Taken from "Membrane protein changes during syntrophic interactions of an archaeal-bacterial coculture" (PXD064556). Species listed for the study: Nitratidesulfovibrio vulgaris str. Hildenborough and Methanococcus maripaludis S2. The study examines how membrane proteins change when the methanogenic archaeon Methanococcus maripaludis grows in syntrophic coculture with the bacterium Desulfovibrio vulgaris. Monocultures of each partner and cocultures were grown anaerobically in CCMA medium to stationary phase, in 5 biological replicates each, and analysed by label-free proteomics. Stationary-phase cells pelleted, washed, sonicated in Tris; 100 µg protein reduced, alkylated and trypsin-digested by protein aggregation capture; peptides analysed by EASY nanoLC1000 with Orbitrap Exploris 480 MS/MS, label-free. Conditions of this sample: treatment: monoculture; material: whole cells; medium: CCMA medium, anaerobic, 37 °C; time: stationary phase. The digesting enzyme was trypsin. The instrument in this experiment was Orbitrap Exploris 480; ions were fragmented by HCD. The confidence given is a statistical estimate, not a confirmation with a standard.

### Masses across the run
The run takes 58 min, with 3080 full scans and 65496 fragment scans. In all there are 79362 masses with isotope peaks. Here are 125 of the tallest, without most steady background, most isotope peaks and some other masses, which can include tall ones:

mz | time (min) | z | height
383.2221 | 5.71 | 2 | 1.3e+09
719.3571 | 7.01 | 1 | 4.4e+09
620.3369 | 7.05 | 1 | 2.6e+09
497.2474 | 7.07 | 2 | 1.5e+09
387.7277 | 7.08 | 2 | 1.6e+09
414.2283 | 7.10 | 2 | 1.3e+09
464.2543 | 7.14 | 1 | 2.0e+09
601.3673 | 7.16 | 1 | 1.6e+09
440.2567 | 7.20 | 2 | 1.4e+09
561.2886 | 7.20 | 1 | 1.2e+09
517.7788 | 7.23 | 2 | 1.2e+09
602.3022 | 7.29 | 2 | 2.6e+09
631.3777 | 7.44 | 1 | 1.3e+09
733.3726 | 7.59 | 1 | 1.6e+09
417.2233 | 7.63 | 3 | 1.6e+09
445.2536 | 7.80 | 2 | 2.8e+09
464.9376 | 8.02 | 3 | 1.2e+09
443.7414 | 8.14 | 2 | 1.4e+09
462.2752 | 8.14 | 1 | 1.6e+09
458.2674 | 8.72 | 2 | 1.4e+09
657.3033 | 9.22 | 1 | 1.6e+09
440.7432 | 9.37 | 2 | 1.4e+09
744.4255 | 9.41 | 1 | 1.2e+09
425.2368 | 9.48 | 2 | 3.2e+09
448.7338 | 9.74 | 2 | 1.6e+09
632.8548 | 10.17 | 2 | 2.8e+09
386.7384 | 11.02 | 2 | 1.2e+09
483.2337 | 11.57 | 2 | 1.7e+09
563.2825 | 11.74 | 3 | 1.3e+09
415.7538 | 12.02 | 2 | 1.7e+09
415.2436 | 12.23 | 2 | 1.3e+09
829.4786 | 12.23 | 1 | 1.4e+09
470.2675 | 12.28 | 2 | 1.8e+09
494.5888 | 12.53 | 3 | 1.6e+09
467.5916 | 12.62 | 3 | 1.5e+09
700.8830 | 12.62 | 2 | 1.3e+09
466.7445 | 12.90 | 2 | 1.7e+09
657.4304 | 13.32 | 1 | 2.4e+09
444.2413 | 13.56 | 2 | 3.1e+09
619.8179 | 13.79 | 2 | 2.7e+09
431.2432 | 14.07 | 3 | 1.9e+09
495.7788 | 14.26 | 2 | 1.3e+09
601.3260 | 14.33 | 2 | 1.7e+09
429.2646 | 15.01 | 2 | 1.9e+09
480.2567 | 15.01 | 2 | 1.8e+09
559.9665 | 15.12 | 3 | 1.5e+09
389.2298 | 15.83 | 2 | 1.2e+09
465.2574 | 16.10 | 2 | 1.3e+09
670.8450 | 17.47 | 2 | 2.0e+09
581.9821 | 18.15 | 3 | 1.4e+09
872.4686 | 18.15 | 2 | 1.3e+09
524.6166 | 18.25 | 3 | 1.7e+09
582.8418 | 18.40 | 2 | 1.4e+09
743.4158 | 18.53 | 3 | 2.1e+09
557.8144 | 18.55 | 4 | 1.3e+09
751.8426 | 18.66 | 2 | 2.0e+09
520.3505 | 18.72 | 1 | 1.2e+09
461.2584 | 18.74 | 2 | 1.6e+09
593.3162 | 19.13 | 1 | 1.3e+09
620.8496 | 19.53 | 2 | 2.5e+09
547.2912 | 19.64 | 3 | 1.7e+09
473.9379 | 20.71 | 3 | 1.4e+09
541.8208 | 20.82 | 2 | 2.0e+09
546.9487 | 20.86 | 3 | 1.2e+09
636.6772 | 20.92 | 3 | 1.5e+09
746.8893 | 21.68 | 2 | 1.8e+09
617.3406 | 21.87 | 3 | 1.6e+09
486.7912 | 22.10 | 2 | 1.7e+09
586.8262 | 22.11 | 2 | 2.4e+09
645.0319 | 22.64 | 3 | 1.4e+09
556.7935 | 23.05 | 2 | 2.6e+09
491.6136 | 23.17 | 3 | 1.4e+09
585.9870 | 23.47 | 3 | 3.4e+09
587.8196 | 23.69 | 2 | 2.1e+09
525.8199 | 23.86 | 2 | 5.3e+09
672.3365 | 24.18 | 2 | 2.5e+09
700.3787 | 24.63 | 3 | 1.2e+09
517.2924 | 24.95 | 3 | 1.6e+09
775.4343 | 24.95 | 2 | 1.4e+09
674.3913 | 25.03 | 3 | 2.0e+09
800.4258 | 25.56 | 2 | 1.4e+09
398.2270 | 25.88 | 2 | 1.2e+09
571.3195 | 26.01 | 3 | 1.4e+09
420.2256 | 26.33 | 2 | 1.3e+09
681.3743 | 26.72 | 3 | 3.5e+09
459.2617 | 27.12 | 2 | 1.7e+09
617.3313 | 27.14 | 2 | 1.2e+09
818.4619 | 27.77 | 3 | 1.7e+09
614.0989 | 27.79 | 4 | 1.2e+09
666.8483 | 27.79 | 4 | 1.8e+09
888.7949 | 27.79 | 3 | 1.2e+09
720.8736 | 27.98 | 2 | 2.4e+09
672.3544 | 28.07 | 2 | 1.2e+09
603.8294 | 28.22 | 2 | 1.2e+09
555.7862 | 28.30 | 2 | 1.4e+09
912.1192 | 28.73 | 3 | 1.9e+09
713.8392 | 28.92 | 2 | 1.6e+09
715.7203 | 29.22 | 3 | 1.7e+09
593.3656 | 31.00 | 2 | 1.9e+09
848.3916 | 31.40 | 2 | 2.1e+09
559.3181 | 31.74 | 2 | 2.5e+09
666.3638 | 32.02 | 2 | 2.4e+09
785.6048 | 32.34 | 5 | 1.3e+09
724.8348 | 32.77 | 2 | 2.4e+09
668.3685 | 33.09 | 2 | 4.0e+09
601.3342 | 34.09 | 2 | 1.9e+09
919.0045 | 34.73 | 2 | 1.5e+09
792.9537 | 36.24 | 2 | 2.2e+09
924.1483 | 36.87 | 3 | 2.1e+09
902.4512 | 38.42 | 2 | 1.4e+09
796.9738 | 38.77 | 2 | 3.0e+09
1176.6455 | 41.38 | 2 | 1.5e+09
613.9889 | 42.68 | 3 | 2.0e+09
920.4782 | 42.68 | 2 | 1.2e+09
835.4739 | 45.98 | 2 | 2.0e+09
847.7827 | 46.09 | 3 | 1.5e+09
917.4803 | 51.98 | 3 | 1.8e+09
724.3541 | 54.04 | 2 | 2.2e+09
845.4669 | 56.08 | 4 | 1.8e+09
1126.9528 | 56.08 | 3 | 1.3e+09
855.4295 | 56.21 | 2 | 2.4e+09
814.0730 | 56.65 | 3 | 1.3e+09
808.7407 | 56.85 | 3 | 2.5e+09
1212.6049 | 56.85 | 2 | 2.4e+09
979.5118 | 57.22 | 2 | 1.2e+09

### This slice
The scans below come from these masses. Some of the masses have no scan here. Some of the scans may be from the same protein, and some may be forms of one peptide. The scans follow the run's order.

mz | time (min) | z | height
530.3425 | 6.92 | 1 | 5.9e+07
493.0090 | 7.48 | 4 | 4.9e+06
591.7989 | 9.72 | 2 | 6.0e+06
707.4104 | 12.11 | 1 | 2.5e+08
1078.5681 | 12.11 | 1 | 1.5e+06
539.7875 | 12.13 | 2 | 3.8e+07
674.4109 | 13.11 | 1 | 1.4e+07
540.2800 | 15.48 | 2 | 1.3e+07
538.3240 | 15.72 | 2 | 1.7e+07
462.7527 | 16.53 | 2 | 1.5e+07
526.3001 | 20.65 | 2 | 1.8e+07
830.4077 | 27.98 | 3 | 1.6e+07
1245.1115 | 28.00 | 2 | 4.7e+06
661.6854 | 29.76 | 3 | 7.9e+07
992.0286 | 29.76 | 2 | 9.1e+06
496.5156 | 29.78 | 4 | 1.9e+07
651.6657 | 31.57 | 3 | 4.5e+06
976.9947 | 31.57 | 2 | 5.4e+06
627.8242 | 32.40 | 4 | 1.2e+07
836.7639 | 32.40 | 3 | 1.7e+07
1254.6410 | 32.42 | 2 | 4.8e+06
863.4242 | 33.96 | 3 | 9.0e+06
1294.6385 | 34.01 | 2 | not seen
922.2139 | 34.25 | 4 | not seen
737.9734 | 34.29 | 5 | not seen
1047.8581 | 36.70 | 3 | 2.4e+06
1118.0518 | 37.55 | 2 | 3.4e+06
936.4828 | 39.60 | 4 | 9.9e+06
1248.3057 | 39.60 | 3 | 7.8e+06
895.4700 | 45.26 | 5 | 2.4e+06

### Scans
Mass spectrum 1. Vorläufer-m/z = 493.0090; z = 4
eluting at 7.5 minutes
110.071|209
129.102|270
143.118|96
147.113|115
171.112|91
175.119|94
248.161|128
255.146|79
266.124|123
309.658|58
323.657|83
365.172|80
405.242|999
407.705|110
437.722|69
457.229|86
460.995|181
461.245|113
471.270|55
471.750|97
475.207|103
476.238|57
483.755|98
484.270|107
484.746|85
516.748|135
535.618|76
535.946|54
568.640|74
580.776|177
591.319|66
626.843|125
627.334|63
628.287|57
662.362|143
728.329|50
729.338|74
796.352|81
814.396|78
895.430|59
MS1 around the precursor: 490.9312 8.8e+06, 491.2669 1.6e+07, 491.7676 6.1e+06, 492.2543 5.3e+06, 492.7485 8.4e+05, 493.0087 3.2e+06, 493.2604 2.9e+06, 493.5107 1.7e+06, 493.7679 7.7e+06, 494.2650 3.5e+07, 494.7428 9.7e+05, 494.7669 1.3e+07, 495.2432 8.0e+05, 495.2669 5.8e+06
Best hit: GAHVSGHAAKEDHRDILR
Certainty: high
Other candidates: nothing close
Source protein: Ribonuclease J (rnj, Q6M173)
What each peak is: 405.242 = y6 2+; 110.071 = imm. H; 460.995 = y16 4+; 580.776 = b12 2+; 662.362 = y11 2+; 626.843 = y10 2+; 266.124 = b3; 461.245 = y16 4+ isotope; 175.119 = y1; 323.657 = b7 2+; 535.618 = y14 3+; 568.640 = y15 3+; 591.319 = y9 2+

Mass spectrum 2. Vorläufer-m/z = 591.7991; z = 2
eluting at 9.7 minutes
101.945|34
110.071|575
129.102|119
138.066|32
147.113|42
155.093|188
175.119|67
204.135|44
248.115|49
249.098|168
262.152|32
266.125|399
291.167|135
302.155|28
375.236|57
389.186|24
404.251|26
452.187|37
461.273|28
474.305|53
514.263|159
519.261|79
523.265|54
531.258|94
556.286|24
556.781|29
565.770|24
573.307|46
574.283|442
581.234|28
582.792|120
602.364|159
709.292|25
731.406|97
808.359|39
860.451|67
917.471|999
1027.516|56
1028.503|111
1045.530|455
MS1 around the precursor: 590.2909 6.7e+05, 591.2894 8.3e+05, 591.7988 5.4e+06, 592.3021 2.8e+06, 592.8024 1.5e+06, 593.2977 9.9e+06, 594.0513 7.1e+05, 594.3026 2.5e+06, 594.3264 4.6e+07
Best hit: HQGEEGAVLSR
Certainty: very high
Other candidates: nothing close
Source protein: Ribonuclease J (rnj, Q6M173)
What each peak is: 917.471 = y9; 110.071 = imm. H; 1045.530 = y10; 266.125 = b2; 249.098 = b2-NH3; 602.364 = y6; 514.263 = y10-H2O 2+; 582.792 = parent-H2O 2+; 1028.503 = y10-NH3; 731.406 = y7; 175.119 = y1; 860.451 = y8; 375.236 = y3; 1027.516 = y10-H2O; 523.265 = y10 2+; 474.305 = y4; 248.115 = b2-H2O; 808.359 = b8; 452.187 = b4; 262.152 = y2; 581.234 = b5; 709.292 = b7

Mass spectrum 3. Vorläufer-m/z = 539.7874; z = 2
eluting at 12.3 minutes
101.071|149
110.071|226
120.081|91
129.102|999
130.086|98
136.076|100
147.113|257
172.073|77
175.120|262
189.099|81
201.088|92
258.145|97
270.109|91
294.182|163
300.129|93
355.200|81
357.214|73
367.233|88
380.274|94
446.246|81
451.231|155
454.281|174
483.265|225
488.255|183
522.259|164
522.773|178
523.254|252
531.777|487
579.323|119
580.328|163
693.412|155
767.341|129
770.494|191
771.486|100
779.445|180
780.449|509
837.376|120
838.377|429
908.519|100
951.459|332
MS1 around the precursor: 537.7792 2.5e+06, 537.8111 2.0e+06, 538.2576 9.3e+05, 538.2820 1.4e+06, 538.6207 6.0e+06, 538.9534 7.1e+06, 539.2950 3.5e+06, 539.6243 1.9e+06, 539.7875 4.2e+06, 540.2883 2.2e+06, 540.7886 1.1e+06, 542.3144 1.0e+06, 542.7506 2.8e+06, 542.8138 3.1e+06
Best hit: NGQSLKFER
Certainty: high
Other candidates: nothing close
Source protein: Ribonuclease J (rnj, Q6M173)
What each peak is: 175.120 = y1; 779.445 = y6; 451.231 = y3; 101.071 = imm. Q; 579.323 = y4; 300.129 = b3; 120.081 = imm. F; 172.073 = b2

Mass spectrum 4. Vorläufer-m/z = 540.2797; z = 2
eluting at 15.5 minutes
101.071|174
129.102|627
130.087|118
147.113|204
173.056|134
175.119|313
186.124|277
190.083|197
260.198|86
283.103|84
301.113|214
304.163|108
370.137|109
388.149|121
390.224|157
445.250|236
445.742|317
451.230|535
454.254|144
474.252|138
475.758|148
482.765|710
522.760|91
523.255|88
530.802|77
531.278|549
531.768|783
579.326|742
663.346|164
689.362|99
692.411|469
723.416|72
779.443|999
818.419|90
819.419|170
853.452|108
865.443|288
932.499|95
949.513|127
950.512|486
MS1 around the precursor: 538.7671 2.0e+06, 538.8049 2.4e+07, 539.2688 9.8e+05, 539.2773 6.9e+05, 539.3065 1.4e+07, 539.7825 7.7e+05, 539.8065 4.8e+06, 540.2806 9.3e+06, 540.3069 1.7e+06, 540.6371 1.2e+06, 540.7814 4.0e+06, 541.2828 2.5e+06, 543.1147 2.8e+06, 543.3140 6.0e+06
Against scan 3, this peptide measures about 0.98 Da heavier. Recurring here: that scan's y1, y3, y4 and y6. Moved by the same mass: that scan's b2 to 173.056, b3 to 301.113.
Best hit: N(+0.98)GQSLKFER
Certainty: very high
Other candidates: nothing close
Source protein: Ribonuclease J (rnj, Q6M173)
What each peak is: 779.443 = y6; 531.768 = parent-NH3 2+; 579.326 = y4; 482.765 = y8 2+; 531.278 = parent-H2O 2+; 451.230 = y3; 692.411 = y5; 445.742 = y7-NH3 2+; 175.119 = y1; 445.250 = y7-H2O 2+; 301.113 = b3; 101.071 = imm. Q; 390.224 = y6 2+; 454.254 = y7 2+; 474.252 = y8-NH3 2+; 173.056 = b2; 388.149 = b4; 370.137 = b4-H2O; 304.163 = y2; 283.103 = b3-H2O

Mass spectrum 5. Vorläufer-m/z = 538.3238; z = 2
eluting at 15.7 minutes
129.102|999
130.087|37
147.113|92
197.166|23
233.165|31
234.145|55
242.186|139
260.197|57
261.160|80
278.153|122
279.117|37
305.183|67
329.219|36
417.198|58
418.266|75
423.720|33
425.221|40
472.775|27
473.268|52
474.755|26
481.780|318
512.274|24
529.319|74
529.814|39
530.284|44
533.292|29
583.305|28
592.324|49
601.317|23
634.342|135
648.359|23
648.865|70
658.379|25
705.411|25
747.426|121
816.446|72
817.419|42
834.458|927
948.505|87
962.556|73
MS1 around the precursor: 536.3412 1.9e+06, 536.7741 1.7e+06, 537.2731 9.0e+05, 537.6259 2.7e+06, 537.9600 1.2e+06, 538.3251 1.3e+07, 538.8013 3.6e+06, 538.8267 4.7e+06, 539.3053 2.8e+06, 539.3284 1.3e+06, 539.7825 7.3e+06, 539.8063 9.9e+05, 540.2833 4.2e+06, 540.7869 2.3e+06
Best hit: IKSITDIASK
Certainty: very high
Other candidates: nothing close
Source protein: Ribonuclease J (rnj, Q6M173)
What each peak is: 129.102 = y1-H2O; 834.458 = y8; 481.780 = y9 2+; 242.186 = b2; 634.342 = y6; 747.426 = y7; 147.113 = y1; 418.266 = y4; 529.319 = parent-H2O 2+; 962.556 = y9; 816.446 = y8-H2O; 305.183 = y3; 417.198 = int(SITD); 234.145 = y2; 473.268 = y9-NH3 2+; 529.814 = parent-NH3 2+; 130.087 = y1-NH3; 329.219 = b3; 533.292 = y5; 472.775 = y9-H2O 2+; 658.379 = b6

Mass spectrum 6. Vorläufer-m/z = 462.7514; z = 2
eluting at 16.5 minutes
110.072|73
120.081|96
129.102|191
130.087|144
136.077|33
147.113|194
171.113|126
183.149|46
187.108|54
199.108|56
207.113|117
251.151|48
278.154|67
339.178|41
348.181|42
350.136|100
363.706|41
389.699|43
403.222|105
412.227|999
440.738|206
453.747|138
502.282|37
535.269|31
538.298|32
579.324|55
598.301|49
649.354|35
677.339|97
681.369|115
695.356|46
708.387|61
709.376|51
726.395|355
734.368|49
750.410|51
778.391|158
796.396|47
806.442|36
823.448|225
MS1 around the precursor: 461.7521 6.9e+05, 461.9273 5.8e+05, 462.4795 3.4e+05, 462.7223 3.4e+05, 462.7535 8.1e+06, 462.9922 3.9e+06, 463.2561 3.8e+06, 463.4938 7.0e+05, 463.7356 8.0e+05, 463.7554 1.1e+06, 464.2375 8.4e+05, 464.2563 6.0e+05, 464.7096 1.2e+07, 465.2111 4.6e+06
Best hit: TPFRFEK
Certainty: very high
Other candidates: nothing close
Source protein: Ribonuclease J (rnj, Q6M173)
What each peak is: 412.227 = y6 2+; 726.395 = y5; 823.448 = y6; 147.113 = y1; 129.102 = y1-H2O; 778.391 = b6; 130.087 = y1-NH3; 453.747 = parent-H2O 2+; 171.113 = a2; 403.222 = y6-H2O 2+; 677.339 = int(PFRFE); 120.081 = imm. F; 708.387 = y5-H2O; 199.108 = b2; 579.324 = y4; 389.699 = b6 2+; 502.282 = b4; 649.354 = b5

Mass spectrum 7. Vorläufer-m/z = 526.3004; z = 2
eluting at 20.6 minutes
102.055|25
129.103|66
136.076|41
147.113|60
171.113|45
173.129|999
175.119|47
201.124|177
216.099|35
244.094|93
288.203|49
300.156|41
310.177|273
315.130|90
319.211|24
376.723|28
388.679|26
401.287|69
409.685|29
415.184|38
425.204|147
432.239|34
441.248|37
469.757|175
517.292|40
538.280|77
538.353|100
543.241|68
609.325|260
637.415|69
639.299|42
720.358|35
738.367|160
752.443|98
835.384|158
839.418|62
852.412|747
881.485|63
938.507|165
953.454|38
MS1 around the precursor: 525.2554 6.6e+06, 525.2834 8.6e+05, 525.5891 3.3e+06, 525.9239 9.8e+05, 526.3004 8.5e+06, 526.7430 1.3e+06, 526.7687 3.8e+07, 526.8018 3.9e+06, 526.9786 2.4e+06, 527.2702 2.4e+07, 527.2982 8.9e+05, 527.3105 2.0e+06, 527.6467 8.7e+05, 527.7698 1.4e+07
Best hit: LGEDVHLLR
Certainty: very high
Other candidates: nothing close
Source protein: Ribonuclease J (rnj, Q6M173)
What each peak is: 469.757 = y8 2+; 938.507 = y8; 752.443 = y6; 637.415 = y5; 401.287 = y3; 881.485 = y7; 288.203 = y2; 175.119 = y1; 171.113 = b2; 300.156 = b3; 517.292 = parent-H2O 2+; 415.184 = b4; 441.248 = y7 2+; 432.239 = y7-H2O 2+; 376.723 = y6 2+; 102.055 = imm. E; 319.211 = y5 2+
Looks chimeric with: SLNEALDYK [z=2] - 147.113 = y1; 201.124 = b2; 310.177 = y2; 425.204 = y3; 609.325 = y5; 738.367 = y6; 852.412 = y7

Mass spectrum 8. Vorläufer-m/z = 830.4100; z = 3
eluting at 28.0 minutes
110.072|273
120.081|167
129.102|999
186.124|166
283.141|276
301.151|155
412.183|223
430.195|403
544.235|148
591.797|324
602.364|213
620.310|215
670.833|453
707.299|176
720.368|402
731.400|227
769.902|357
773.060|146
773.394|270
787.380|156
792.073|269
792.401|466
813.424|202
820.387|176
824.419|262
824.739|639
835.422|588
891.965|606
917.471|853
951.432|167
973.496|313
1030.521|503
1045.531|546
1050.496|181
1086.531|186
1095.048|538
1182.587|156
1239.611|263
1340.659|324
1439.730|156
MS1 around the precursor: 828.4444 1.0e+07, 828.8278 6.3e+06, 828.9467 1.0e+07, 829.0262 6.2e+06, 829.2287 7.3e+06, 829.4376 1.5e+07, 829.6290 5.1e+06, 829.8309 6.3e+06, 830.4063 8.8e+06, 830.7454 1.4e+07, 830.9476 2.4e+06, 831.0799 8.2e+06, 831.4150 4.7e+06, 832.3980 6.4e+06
Compared with scan 2, this peptide measures about 1306.62 Da heavier. Recurring here: that scan's y6, y7, y9 and y10.
Best hit: DGKENYLMVVTGHQGEEGAVLSR
Certainty: very high
Other candidates: nothing close
Source protein: Ribonuclease J (rnj, Q6M173)
What each peak is: 917.471 = y9; 824.739 = parent-NH3 3+; 891.965 = y17 2+; 835.422 = y16 2+; 1045.531 = y10; 1095.048 = y20 2+; 1030.521 = y19 2+; 792.401 = y22 3+ isotope; 670.833 = y13 2+; 430.195 = b4; 720.368 = y14 2+; 769.902 = y15 2+; 1340.659 = y13; 591.797 = y11 2+; 973.496 = y18 2+; 283.141 = b3-H2O; 110.072 = imm. H; 773.394 = y21 3+ isotope; 792.073 = y22 3+; 1239.611 = y12; 731.400 = y7; 412.183 = b4-H2O; 620.310 = y12 2+; 602.364 = y6; 1086.531 = y20-NH3 2+; 1050.496 = b9; 820.387 = b7; 707.299 = b6; 951.432 = b8; 186.124 = int(GK); 1439.730 = y14; 1182.587 = y11; 301.151 = b3; 544.235 = b5; 773.060 = y21 3+

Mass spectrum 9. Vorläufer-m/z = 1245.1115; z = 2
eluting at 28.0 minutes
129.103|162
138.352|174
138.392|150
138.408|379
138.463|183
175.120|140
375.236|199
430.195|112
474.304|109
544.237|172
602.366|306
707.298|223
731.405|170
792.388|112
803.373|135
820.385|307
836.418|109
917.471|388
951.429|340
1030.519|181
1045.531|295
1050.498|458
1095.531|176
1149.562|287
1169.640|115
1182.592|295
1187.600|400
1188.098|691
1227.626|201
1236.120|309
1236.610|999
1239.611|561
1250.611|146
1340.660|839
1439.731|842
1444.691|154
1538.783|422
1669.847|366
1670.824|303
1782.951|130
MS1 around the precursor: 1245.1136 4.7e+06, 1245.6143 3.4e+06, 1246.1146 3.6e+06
Same neutral mass as scan 8, in a different charge state and at about the same time. The peaks in common include scan 8's y7, y9, y10, y11, y12, y13, y14 and y19 2+.
Best hit: DGKENYLMVVTGHQGEEGAVLSR
Certainty: very high
Other candidates: nothing close
Source protein: Ribonuclease J (rnj, Q6M173)
What each peak is: 1236.610 = parent-NH3 2+; 1439.731 = y14; 1340.660 = y13; 1188.098 = y22 2+ isotope; 1239.611 = y12; 1050.498 = b9; 1538.783 = y15; 1187.600 = y22 2+; 917.471 = y9; 1669.847 = y16; 951.429 = b8; 1236.120 = parent-H2O 2+; 820.385 = b7; 602.366 = y6; 1182.592 = y11; 1045.531 = y10; 1149.562 = b10; 707.298 = b6; 375.236 = y3; 1030.519 = y19 2+; 544.237 = b5; 731.405 = y7; 1444.691 = b13; 1250.611 = b11; 175.120 = y1; 792.388 = a7; 430.195 = b4; 474.304 = y4

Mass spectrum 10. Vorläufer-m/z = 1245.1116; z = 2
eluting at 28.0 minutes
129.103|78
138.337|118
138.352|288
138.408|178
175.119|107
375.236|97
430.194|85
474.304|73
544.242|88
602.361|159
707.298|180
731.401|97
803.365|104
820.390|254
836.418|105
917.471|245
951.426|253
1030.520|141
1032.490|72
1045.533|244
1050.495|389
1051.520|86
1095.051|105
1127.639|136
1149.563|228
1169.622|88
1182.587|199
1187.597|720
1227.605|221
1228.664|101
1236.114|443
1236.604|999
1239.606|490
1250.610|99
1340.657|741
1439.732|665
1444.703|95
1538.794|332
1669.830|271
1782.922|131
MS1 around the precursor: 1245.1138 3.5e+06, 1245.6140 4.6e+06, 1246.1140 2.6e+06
Same precursor as scan 9 and at about the same time. Recurring here: scan 9's y11, y12, y13, y14, y15, y16, y19 2+ and y22 2+.
Best hit: DGKENYLMVVTGHQGEEGAVLSR
Certainty: very high
Other candidates: nothing close
Source protein: Ribonuclease J (rnj, Q6M173)
What each peak is: 1236.604 = parent-NH3 2+; 1340.657 = y13; 1187.597 = y22 2+; 1439.732 = y14; 1239.606 = y12; 1236.114 = parent-H2O 2+; 1050.495 = b9; 1538.794 = y15; 1669.830 = y16; 820.390 = b7; 951.426 = b8; 917.471 = y9; 1045.533 = y10; 1149.563 = b10; 1182.587 = y11; 707.298 = b6; 602.361 = y6; 1030.520 = y19 2+; 1782.922 = y17; 175.119 = y1; 803.365 = b7-NH3; 1250.610 = b11; 375.236 = y3; 731.401 = y7; 1444.703 = b13; 544.242 = b5; 430.194 = b4; 474.304 = y4; 1032.490 = b9-H2O

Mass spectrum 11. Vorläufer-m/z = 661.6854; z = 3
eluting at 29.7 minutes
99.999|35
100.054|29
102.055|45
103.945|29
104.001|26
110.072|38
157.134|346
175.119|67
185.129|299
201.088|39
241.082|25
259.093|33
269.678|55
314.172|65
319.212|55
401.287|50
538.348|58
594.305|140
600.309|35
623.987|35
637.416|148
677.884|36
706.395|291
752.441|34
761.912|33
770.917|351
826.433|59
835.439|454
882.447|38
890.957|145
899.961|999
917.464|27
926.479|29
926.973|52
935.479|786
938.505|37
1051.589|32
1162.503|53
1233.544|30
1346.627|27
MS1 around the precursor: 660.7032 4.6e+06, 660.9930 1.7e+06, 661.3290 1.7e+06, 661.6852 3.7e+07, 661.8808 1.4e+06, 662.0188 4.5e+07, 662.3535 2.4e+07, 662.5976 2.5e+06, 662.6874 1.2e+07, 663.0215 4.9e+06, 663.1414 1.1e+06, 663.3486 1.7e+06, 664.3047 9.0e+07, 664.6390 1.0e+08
Relative to scan 7, the neutral mass is about 931.45 Da heavier. Recurring here: that scan's y1, y3, y5, y5 2+, y6 and y8. Shifted by that mass, divided by the ion's charge: that scan's b4 to 1346.627 (b12 here), y8 2+ to 935.479 (y16 2+ here).
Best hit: LAEEEGFRLGEDVHLLR
Certainty: very high
Other candidates: nothing close
Source protein: Ribonuclease J (rnj, Q6M173)
What each peak is: 899.961 = y15 2+; 935.479 = y16 2+; 835.439 = y14 2+; 770.917 = y13 2+; 157.134 = a2; 185.129 = b2; 706.395 = y12 2+; 637.416 = y5; 890.957 = y15-H2O 2+; 175.119 = y1; 314.172 = b3; 826.433 = y14-H2O 2+; 538.348 = y4; 269.678 = y4 2+; 319.212 = y5 2+; 926.973 = y16-NH3 2+; 401.287 = y3; 102.055 = imm. E; 201.088 = int(AE); 110.072 = imm. H; 938.505 = y8; 677.884 = y11 2+; 623.987 = y16 3+; 600.309 = y15 3+; 752.441 = y6; 259.093 = int(EE); 761.912 = y13-H2O 2+; 1051.589 = y9; 926.479 = y16-H2O 2+; 1346.627 = b12; 241.082 = int(EE-H2O)

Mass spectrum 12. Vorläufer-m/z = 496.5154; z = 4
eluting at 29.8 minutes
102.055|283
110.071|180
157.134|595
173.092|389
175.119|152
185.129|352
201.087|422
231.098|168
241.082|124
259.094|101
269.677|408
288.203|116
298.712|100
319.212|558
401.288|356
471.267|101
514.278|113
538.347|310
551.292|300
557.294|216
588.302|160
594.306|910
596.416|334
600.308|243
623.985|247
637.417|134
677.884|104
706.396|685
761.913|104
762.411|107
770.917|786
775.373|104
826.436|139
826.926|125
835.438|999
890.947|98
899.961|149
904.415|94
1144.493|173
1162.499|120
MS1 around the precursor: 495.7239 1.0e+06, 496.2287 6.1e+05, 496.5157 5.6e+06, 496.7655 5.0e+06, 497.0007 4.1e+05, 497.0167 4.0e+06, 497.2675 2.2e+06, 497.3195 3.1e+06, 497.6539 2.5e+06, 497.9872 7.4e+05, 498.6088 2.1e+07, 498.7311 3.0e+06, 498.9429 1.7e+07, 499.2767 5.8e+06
The same neutral mass as scan 11, at another charge and at about the same time. The peaks in common include that scan's y5 2+, y11 2+, y12 2+, y13 2+, y14 2+, y15 2+, y15 3+ and y16 3+.
Best hit: LAEEEGFRLGEDVHLLR
Certainty: very high
Other candidates: nothing close
Source protein: Ribonuclease J (rnj, Q6M173)
What each peak is: 835.438 = y14 2+; 770.917 = y13 2+; 706.396 = y12 2+; 157.134 = a2; 319.212 = y5 2+; 201.087 = int(AE); 269.677 = y4 2+; 173.092 = int(AE-CO); 401.288 = y3; 185.129 = b2; 538.347 = y4; 102.055 = imm. E; 623.985 = y16 3+; 600.308 = y15 3+; 557.294 = y14 3+; 110.071 = imm. H; 231.098 = int(EE-CO); 175.119 = y1; 899.961 = y15 2+; 826.436 = y14-H2O 2+; 637.417 = y5; 826.926 = y14-NH3 2+; 241.082 = int(EE-H2O); 288.203 = y2; 514.278 = y13 3+; 762.411 = y13-NH3 2+; 761.913 = y13-H2O 2+; 677.884 = y11 2+; 471.267 = y12 3+; 259.094 = int(EE); 890.947 = y15-H2O 2+

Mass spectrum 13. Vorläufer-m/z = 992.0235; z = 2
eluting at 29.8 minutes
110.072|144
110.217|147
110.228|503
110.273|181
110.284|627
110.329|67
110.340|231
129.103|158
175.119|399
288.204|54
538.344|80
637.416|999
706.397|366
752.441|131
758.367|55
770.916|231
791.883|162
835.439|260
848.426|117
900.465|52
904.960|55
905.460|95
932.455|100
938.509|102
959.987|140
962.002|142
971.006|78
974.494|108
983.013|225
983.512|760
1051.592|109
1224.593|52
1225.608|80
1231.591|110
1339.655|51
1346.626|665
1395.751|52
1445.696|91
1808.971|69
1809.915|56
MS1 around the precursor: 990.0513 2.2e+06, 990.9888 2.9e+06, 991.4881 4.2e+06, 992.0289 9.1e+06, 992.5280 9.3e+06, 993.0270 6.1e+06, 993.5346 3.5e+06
The same neutral mass as scan 12, at another charge and at about the same time. The peaks in common include that scan's y1, y2, y4, y5, y12 2+, y13 2+ and y14 2+.
Best hit: LAEEEGFRLGEDVHLLR
Certainty: very high
Other candidates: nothing close
Source protein: Ribonuclease J (rnj, Q6M173)
What each peak is: 637.416 = y5; 983.512 = parent-NH3 2+; 1346.626 = b12; 175.119 = y1; 706.397 = y12 2+; 835.439 = y14 2+; 770.916 = y13 2+; 983.013 = parent-H2O 2+; 791.883 = b14 2+; 110.072 = imm. H; 752.441 = y6; 848.426 = b15 2+; 1231.591 = b11; 1051.592 = y9; 938.509 = y8; 932.455 = b8; 905.460 = b16 2+ isotope; 1445.696 = b13; 538.344 = y4; 904.960 = b16 2+; 288.204 = y2

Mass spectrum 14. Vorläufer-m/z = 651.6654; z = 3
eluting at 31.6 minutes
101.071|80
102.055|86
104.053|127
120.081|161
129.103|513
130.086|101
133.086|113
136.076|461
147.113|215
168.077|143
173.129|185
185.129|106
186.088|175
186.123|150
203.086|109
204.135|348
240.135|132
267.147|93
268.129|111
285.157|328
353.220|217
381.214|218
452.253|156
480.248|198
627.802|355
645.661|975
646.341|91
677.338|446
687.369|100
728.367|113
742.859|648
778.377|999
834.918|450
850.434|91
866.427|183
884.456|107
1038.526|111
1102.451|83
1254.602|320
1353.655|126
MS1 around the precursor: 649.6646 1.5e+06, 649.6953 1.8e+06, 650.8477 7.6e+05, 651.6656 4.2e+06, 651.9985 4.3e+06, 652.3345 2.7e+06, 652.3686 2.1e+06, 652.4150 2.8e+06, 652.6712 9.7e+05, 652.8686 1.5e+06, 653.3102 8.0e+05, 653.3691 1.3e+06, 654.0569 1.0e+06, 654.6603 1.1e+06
Best hit: QGVIAMVSESTRVDFEGK
Certainty: very high
Other candidates: nothing close
Source protein: Ribonuclease J (rnj, Q6M173)
What each peak is: 778.377 = y14 2+; 645.661 = parent-H2O 3+; 742.859 = y13 2+; 129.103 = y1-H2O; 834.918 = y15 2+; 677.338 = y12 2+; 627.802 = y11 2+; 204.135 = y2; 285.157 = b3; 1254.602 = y11; 381.214 = b4-NH3; 147.113 = y1; 480.248 = y4; 866.427 = b16-H2O 2+; 186.088 = b2; 120.081 = imm. F; 452.253 = b5-NH3; 186.123 = y2-H2O; 168.077 = b2-H2O; 104.053 = imm. M; 728.367 = b14-H2O 2+; 268.129 = b3-NH3; 1038.526 = y9; 203.086 = int(AM); 884.456 = y16 2+; 185.129 = int(IA); 130.086 = y1-NH3; 267.147 = b3-H2O; 102.055 = imm. E; 101.071 = a1

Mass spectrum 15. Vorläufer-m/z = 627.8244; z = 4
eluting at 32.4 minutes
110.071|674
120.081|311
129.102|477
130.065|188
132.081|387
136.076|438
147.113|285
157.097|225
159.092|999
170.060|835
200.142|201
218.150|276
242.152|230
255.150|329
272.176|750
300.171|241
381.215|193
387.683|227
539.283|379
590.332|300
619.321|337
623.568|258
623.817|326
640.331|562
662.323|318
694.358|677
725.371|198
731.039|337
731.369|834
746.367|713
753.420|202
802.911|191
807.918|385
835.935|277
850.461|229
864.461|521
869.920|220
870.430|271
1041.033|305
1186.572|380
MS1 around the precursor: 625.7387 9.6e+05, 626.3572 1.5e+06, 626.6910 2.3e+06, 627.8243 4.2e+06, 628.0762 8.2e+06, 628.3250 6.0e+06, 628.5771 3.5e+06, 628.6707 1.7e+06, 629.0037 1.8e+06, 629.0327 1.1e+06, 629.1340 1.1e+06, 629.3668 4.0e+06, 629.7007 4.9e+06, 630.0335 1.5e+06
Best hit: WLQPEHLIPAHGDFNLTSAYAK
Certainty: very high
Other candidates: nothing close
Source protein: Ribonuclease J (rnj, Q6M173)
What each peak is: 159.092 = imm. W; 272.176 = a2; 746.367 = y14 2+; 694.358 = y19 3+; 110.071 = imm. H; 640.331 = y6; 129.102 = y1-H2O; 136.076 = imm. Y; 1186.572 = y11; 539.283 = y5; 623.817 = parent-NH3 4+ isotope; 662.323 = y12 2+; 120.081 = imm. F; 1041.033 = y19 2+; 590.332 = int(PEHLI); 147.113 = y1; 218.150 = y2; 623.568 = parent-NH3 4+; 300.171 = b2; 242.152 = int(LQ); 387.683 = b6-NH3 2+; 869.920 = b15-NH3 2+; 753.420 = y7; 381.215 = y3; 802.911 = y15 2+

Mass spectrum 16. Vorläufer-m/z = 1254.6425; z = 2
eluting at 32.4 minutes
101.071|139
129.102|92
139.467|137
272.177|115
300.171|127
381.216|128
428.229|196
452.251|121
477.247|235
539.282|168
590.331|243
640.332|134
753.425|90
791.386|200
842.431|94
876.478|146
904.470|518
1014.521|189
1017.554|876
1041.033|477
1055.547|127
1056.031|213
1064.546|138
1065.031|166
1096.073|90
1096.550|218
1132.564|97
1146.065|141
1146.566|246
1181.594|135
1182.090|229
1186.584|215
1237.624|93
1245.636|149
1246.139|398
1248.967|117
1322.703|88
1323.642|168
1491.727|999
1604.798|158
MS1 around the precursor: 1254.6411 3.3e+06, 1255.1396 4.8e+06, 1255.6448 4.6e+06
The same neutral mass as scan 15, at another charge and at about the same time. The peaks in common include scan 15's b2, y3, y5, y6, y7, y11 and y19 2+.
Best hit: WLQPEHLIPAHGDFNLTSAYAK
Certainty: very high
Other candidates: nothing close
Source protein: Ribonuclease J (rnj, Q6M173)
What each peak is: 1491.727 = y14; 1017.554 = b8; 904.470 = b7; 1041.033 = y19 2+; 1246.139 = parent-NH3 2+; 1146.566 = b20 2+ isotope; 590.331 = int(PEHLI); 477.247 = int(PEHL); 1182.090 = b21 2+ isotope; 1096.550 = y20-NH3 2+; 1186.584 = y11; 1056.031 = b19-NH3 2+; 791.386 = b6; 428.229 = b3; 1014.521 = y9; 539.282 = y5; 1323.642 = y12; 1604.798 = y15; 1245.636 = parent-H2O 2+; 876.478 = a7; 1146.065 = b20 2+; 101.071 = imm. Q; 1064.546 = b19 2+; 1181.594 = b21 2+; 640.332 = y6; 381.216 = y3; 1055.547 = b19-H2O 2+; 300.171 = b2; 452.251 = y4; 272.177 = a2; 129.102 = y1-H2O; 753.425 = y7; 1322.703 = b11

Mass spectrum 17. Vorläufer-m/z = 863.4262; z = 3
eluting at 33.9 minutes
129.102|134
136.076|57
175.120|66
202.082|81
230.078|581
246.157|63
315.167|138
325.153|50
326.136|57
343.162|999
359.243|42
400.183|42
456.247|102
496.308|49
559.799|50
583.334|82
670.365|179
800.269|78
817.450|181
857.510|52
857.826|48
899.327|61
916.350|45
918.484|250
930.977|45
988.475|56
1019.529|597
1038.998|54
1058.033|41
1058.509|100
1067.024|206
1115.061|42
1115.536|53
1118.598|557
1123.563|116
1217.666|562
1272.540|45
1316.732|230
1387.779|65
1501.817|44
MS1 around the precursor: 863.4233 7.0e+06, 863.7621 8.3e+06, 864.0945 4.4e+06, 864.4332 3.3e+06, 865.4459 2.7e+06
Best hit: NDLLGTDNEDNAVVVTTFSSHIAR
Certainty: very high
Other candidates: nothing close
Source protein: Ribonuclease J (rnj, Q6M173)
What each peak is: 343.162 = b3; 1019.529 = y9; 230.078 = b2; 1217.666 = y11; 1118.598 = y10; 918.484 = y8; 1316.732 = y12; 1067.024 = y20 2+; 670.365 = y6; 315.167 = a3; 1123.563 = y21 2+; 456.247 = b4; 1058.509 = y20-NH3 2+; 583.334 = y5; 202.082 = a2; 175.120 = y1; 1387.779 = y13; 246.157 = y2; 326.136 = b3-NH3; 1115.536 = b21 2+; 325.153 = b3-H2O; 559.799 = y10 2+; 496.308 = y4; 1272.540 = b12; 1501.817 = y14; 1115.061 = y21-NH3 2+; 400.183 = int(DNAV); 359.243 = y3

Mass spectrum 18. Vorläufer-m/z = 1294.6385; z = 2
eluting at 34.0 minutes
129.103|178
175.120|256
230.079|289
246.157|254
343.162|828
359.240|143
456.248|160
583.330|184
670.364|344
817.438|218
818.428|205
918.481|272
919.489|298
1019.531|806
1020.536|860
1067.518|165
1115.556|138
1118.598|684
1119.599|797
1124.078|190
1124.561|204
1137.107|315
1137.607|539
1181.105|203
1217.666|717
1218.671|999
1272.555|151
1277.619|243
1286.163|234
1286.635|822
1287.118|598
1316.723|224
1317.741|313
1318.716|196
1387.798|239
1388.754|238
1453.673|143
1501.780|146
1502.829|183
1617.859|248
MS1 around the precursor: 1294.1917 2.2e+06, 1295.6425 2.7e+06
Same neutral mass as scan 17, at another charge and at about the same time. The peaks in common include scan 17's y3, y5, y6, y8, y9, y10, y11 and y12.
Best hit: NDLLGTDNEDNAVVVTTFSSHIAR
Certainty: very high
Other candidates: nothing close
Source protein: Ribonuclease J (rnj, Q6M173)
What each peak is: 1218.671 = y11 isotope; 1020.536 = y9 isotope; 343.162 = b3; 1019.531 = y9; 1119.599 = y10 isotope; 1217.666 = y11; 1118.598 = y10; 670.364 = y6; 919.489 = y8 isotope; 230.079 = b2; 918.481 = y8; 175.120 = y1; 246.157 = y2; 1316.723 = y12; 817.438 = y7; 583.330 = y5; 456.248 = b4; 1272.555 = b12; 359.240 = y3

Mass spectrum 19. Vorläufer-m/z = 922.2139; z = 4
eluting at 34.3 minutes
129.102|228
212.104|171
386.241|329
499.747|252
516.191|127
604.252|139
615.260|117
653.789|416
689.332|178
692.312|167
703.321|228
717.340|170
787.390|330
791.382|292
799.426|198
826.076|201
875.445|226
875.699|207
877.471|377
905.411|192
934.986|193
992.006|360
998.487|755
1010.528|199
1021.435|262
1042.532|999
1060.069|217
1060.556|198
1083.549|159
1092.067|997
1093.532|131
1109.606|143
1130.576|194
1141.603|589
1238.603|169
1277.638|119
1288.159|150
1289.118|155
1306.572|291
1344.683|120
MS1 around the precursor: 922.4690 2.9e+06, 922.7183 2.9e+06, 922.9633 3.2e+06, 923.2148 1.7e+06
Best hit: MATNKTPFRFEKYDQVVFSADVIPNPMNAAQR
Certainty: low
Other candidates: nothing close
Source protein: Ribonuclease J (rnj, Q6M173), if the peptide is right
What each peak is: 998.487 = y9; 787.390 = y7; 499.747 = y9 2+; 826.076 = b21 3+; 1238.603 = b21 2+; 1344.683 = b23 2+

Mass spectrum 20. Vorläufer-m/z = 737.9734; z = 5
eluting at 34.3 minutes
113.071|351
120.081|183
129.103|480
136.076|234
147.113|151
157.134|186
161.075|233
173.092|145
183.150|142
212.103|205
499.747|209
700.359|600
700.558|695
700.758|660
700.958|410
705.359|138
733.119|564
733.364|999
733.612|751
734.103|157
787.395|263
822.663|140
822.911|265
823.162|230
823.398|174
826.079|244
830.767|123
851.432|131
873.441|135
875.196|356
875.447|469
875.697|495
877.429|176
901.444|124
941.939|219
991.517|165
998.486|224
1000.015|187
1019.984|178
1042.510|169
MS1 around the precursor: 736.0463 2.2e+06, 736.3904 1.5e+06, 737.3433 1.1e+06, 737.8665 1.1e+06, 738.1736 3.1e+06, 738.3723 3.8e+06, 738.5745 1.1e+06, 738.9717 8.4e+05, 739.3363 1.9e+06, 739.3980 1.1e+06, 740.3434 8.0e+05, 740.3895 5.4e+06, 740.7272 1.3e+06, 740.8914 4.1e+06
Best hit: MATNKTPFRFEKYDQVVFSADVIPNPMNAAQR
Certainty: low
Other candidates: nothing close
Source protein: Ribonuclease J (rnj, Q6M173), if the peptide is right
What each peak is: 733.364 = y14-H2O 2+; 787.395 = y7; 826.079 = b21 3+; 136.076 = imm. Y; 998.486 = y9; 499.747 = y9 2+; 120.081 = imm. F; 873.441 = b8-H2O; 901.444 = y8

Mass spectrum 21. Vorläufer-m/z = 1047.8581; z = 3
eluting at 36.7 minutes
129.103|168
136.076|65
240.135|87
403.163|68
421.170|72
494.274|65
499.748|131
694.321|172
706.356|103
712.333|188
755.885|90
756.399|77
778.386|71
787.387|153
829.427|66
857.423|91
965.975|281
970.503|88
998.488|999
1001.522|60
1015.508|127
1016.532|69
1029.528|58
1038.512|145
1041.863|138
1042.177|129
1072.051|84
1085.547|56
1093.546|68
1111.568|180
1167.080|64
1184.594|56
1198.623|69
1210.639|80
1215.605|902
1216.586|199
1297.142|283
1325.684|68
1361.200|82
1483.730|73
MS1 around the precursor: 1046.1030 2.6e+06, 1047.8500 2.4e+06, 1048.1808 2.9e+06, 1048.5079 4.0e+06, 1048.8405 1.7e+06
Best hit: TPFRFEKYDQVVFSADVIPNPMNAAQR at M+1
Certainty: high
Other candidates: nothing close
Source protein: Ribonuclease J (rnj, Q6M173)
What each peak is: 998.488 = y9; 965.975 = b16 2+; 1111.568 = y10; 787.387 = y7; 1041.863 = parent-NH3 3+; 499.748 = y9 2+; 1015.508 = b17 2+; 706.356 = b11 2+; 755.885 = b12 2+; 970.503 = y18-NH3 2+; 1072.051 = b18 2+; 1210.639 = y11; 1483.730 = y14; 421.170 = int(FSAD); 778.386 = b6; 1325.684 = y12; 829.427 = b13 2+; 136.076 = imm. Y; 1184.594 = b9

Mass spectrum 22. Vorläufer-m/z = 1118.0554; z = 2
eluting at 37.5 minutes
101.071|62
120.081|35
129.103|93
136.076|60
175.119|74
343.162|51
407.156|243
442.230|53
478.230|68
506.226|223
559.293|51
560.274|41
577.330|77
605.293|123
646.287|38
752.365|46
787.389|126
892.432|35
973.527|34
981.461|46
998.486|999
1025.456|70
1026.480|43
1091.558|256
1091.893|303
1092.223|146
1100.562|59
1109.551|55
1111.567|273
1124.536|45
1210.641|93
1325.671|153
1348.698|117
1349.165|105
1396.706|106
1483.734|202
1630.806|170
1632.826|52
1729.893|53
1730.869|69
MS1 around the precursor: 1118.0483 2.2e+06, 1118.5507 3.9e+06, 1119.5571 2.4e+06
Best hit: YDQVVFSADVIPNPMNAAQR
Certainty: very high
Other candidates: nothing close
Source protein: Ribonuclease J (rnj, Q6M173)
What each peak is: 998.486 = y9; 1111.567 = y10; 407.156 = b3; 506.226 = b4; 1483.734 = y14; 1630.806 = y15; 1325.671 = y12; 787.389 = y7; 605.293 = b5; 1396.706 = y13; 1210.641 = y11; 175.119 = y1; 1025.456 = b9; 478.230 = a4; 101.071 = imm. Q; 136.076 = imm. Y; 1109.551 = parent-NH3 2+; 1729.893 = y16; 442.230 = int(DQVV); 343.162 = int(DQV); 559.293 = y5; 752.365 = b6; 981.461 = y9-NH3; 1124.536 = b10; 892.432 = b8-H2O; 120.081 = imm. F

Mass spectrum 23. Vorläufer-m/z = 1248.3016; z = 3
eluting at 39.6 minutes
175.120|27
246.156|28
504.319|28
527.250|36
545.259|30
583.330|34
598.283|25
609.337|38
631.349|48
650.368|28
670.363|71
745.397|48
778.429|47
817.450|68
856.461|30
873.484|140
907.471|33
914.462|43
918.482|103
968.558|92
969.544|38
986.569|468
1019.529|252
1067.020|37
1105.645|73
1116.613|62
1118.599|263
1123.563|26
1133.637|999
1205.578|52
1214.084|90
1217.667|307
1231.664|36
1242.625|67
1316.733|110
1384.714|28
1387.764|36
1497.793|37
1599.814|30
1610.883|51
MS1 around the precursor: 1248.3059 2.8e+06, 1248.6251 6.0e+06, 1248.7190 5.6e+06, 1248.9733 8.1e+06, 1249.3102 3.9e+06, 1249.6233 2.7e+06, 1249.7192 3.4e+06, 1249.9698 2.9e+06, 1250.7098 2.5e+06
Compared with scan 18, this peptide measures about 1154.62 Da heavier. The peaks in common include scan 18's y2, y5, y6, y8, y9, y10, y11 and y12. Shifted by that mass: that scan's b2 to 1384.714 (b14 here), b3 to 1497.793 (b15 here), b4 to 1610.883 (b16 here).
Best hit: TASEGVAANLLKNDLLGTDNEDNAVVVTTFSSHIAR
Certainty: high
Other candidates: nothing close
Source protein: Ribonuclease J (rnj, Q6M173)
What each peak is: 1217.667 = y11; 1118.599 = y10; 1019.529 = y9; 1316.733 = y12; 918.482 = y8; 1214.084 = b24 2+; 670.363 = y6; 1242.625 = parent-NH3 3+; 1205.578 = b24-NH3 2+; 1610.883 = b16; 914.462 = b10; 609.337 = y11 2+; 1067.020 = y20 2+; 1497.793 = b15; 527.250 = b6-H2O; 1387.764 = y13; 583.330 = y5; 1599.814 = y30 2+; 545.259 = b6; 1384.714 = b14; 246.156 = y2; 175.120 = y1; 1123.563 = y21 2+; 598.283 = b7-H2O

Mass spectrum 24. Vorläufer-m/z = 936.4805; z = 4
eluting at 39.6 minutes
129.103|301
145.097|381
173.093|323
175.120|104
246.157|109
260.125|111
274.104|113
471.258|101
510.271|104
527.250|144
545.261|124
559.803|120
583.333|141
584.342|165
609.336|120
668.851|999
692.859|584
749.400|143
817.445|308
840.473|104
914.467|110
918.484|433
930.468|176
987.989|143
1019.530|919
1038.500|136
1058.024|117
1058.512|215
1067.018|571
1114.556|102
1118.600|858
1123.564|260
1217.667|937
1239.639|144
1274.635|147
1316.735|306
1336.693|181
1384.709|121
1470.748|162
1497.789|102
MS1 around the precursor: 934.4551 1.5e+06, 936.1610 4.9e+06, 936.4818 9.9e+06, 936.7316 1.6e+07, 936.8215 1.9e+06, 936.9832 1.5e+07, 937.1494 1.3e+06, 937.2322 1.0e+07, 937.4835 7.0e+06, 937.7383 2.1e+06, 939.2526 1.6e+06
The same neutral mass as scan 23, in a different charge state and at about the same time. The peaks in common include that scan's y8, y9, y10, y11, y11 2+, y12, y20 2+ and y21 2+.
Best hit: TASEGVAANLLKNDLLGTDNEDNAVVVTTFSSHIAR
Certainty: very high
Other candidates: nothing close
Source protein: Ribonuclease J (rnj, Q6M173)
What each peak is: 1217.667 = y11; 1019.530 = y9; 1118.600 = y10; 692.859 = b14 2+; 1067.018 = y20 2+; 918.484 = y8; 145.097 = a2; 173.093 = b2; 1316.735 = y12; 1123.564 = y21 2+; 1058.512 = y20-NH3 2+; 930.468 = y17 2+; 527.250 = b6-H2O; 987.989 = y18 2+; 749.400 = b15 2+; 583.333 = y5; 1038.500 = y19 2+; 545.261 = b6; 1384.709 = b14; 609.336 = y11 2+; 559.803 = y10 2+; 274.104 = int(SEG); 260.125 = b3; 914.467 = b10; 246.157 = y2; 175.120 = y1; 510.271 = y9 2+; 1497.789 = b15; 1114.556 = y21-H2O 2+; 471.258 = int(LKND)

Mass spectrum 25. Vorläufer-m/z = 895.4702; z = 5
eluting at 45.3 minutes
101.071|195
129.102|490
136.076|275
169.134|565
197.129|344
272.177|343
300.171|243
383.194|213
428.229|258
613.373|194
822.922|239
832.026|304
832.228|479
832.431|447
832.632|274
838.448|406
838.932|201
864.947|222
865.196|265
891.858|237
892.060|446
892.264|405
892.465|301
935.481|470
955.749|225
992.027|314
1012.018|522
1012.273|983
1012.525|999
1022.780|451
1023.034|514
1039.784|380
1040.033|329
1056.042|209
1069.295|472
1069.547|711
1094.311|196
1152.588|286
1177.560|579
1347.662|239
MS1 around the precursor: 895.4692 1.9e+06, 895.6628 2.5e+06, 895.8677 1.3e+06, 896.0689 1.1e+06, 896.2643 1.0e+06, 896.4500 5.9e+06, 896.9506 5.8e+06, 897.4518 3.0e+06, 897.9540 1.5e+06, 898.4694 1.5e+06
Best hit: WLQPEHLIPAHGDFNLTSAYAKLAEEEGFRLGEDVHLLR at M+1
Certainty: low
Other candidates: nothing close
Source protein: Ribonuclease J (rnj, Q6M173), if the peptide is right
What each peak is: 935.481 = y16 2+; 892.060 = parent-NH3 5+ isotope; 892.264 = parent-NH3 5+ 2nd isotope; 272.177 = a2; 992.027 = y17 2+; 892.465 = parent-NH3 5+ 3rd isotope; 1152.588 = y31 3+; 136.076 = imm. Y; 428.229 = b3; 300.171 = b2; 891.858 = parent-NH3 5+; 101.071 = imm. Q

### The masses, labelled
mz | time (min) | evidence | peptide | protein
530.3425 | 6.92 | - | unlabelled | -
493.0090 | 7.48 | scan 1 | GAHVSGHAAKEDHRDILR | rnj
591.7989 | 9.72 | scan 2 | HQGEEGAVLSR | rnj
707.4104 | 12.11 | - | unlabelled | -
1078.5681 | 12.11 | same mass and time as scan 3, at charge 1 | NGQSLKFER | rnj
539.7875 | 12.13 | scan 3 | NGQSLKFER | rnj
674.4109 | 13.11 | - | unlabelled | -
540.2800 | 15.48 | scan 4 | N(+0.98)GQSLKFER | rnj
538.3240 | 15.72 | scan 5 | IKSITDIASK | rnj
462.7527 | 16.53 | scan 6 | TPFRFEK | rnj
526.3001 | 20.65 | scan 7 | LGEDVHLLR | rnj
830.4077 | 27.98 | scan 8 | DGKENYLMVVTGHQGEEGAVLSR | rnj
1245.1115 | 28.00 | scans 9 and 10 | DGKENYLMVVTGHQGEEGAVLSR | rnj
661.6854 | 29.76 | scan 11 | LAEEEGFRLGEDVHLLR | rnj
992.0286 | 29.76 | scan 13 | LAEEEGFRLGEDVHLLR | rnj
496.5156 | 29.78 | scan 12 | LAEEEGFRLGEDVHLLR | rnj
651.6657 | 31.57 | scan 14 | QGVIAMVSESTRVDFEGK | rnj
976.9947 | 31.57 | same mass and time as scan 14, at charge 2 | QGVIAMVSESTRVDFEGK | rnj
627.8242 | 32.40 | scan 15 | WLQPEHLIPAHGDFNLTSAYAK | rnj
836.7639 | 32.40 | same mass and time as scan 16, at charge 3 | WLQPEHLIPAHGDFNLTSAYAK | rnj
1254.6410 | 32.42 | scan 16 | WLQPEHLIPAHGDFNLTSAYAK | rnj
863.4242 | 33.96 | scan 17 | NDLLGTDNEDNAVVVTTFSSHIAR | rnj
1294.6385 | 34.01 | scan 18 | NDLLGTDNEDNAVVVTTFSSHIAR | rnj
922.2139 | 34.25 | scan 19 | MATNKTPFRFEKYDQVVFSADVIPNPMNAAQR (uncertain) | rnj, if the peptide is right
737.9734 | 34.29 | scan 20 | MATNKTPFRFEKYDQVVFSADVIPNPMNAAQR (uncertain) | rnj, if the peptide is right
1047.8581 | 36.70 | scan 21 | TPFRFEKYDQVVFSADVIPNPMNAAQR at M+1 | rnj
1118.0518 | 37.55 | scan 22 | YDQVVFSADVIPNPMNAAQR | rnj
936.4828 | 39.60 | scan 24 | TASEGVAANLLKNDLLGTDNEDNAVVVTTFSSHIAR | rnj
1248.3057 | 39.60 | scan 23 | TASEGVAANLLKNDLLGTDNEDNAVVVTTFSSHIAR | rnj
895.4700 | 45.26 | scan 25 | WLQPEHLIPAHGDFNLTSAYAKLAEEEGFRLGEDVHLLR at M+1 (uncertain) | rnj, if the peptide is right

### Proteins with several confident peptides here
- Scans 1, 2, 3, 4, 5, 6, 7, 8, 9, 10, 11, 12, 13, 14, 15, 16, 17, 18, 21, 22, 23 and 24: 14 peptides of Ribonuclease J (rnj, Q6M173). These scans cover residues 197-260, 310-332, 338-364 and 381-446 of its 448 residues. Scans 19, 20 and 25 may belong here too.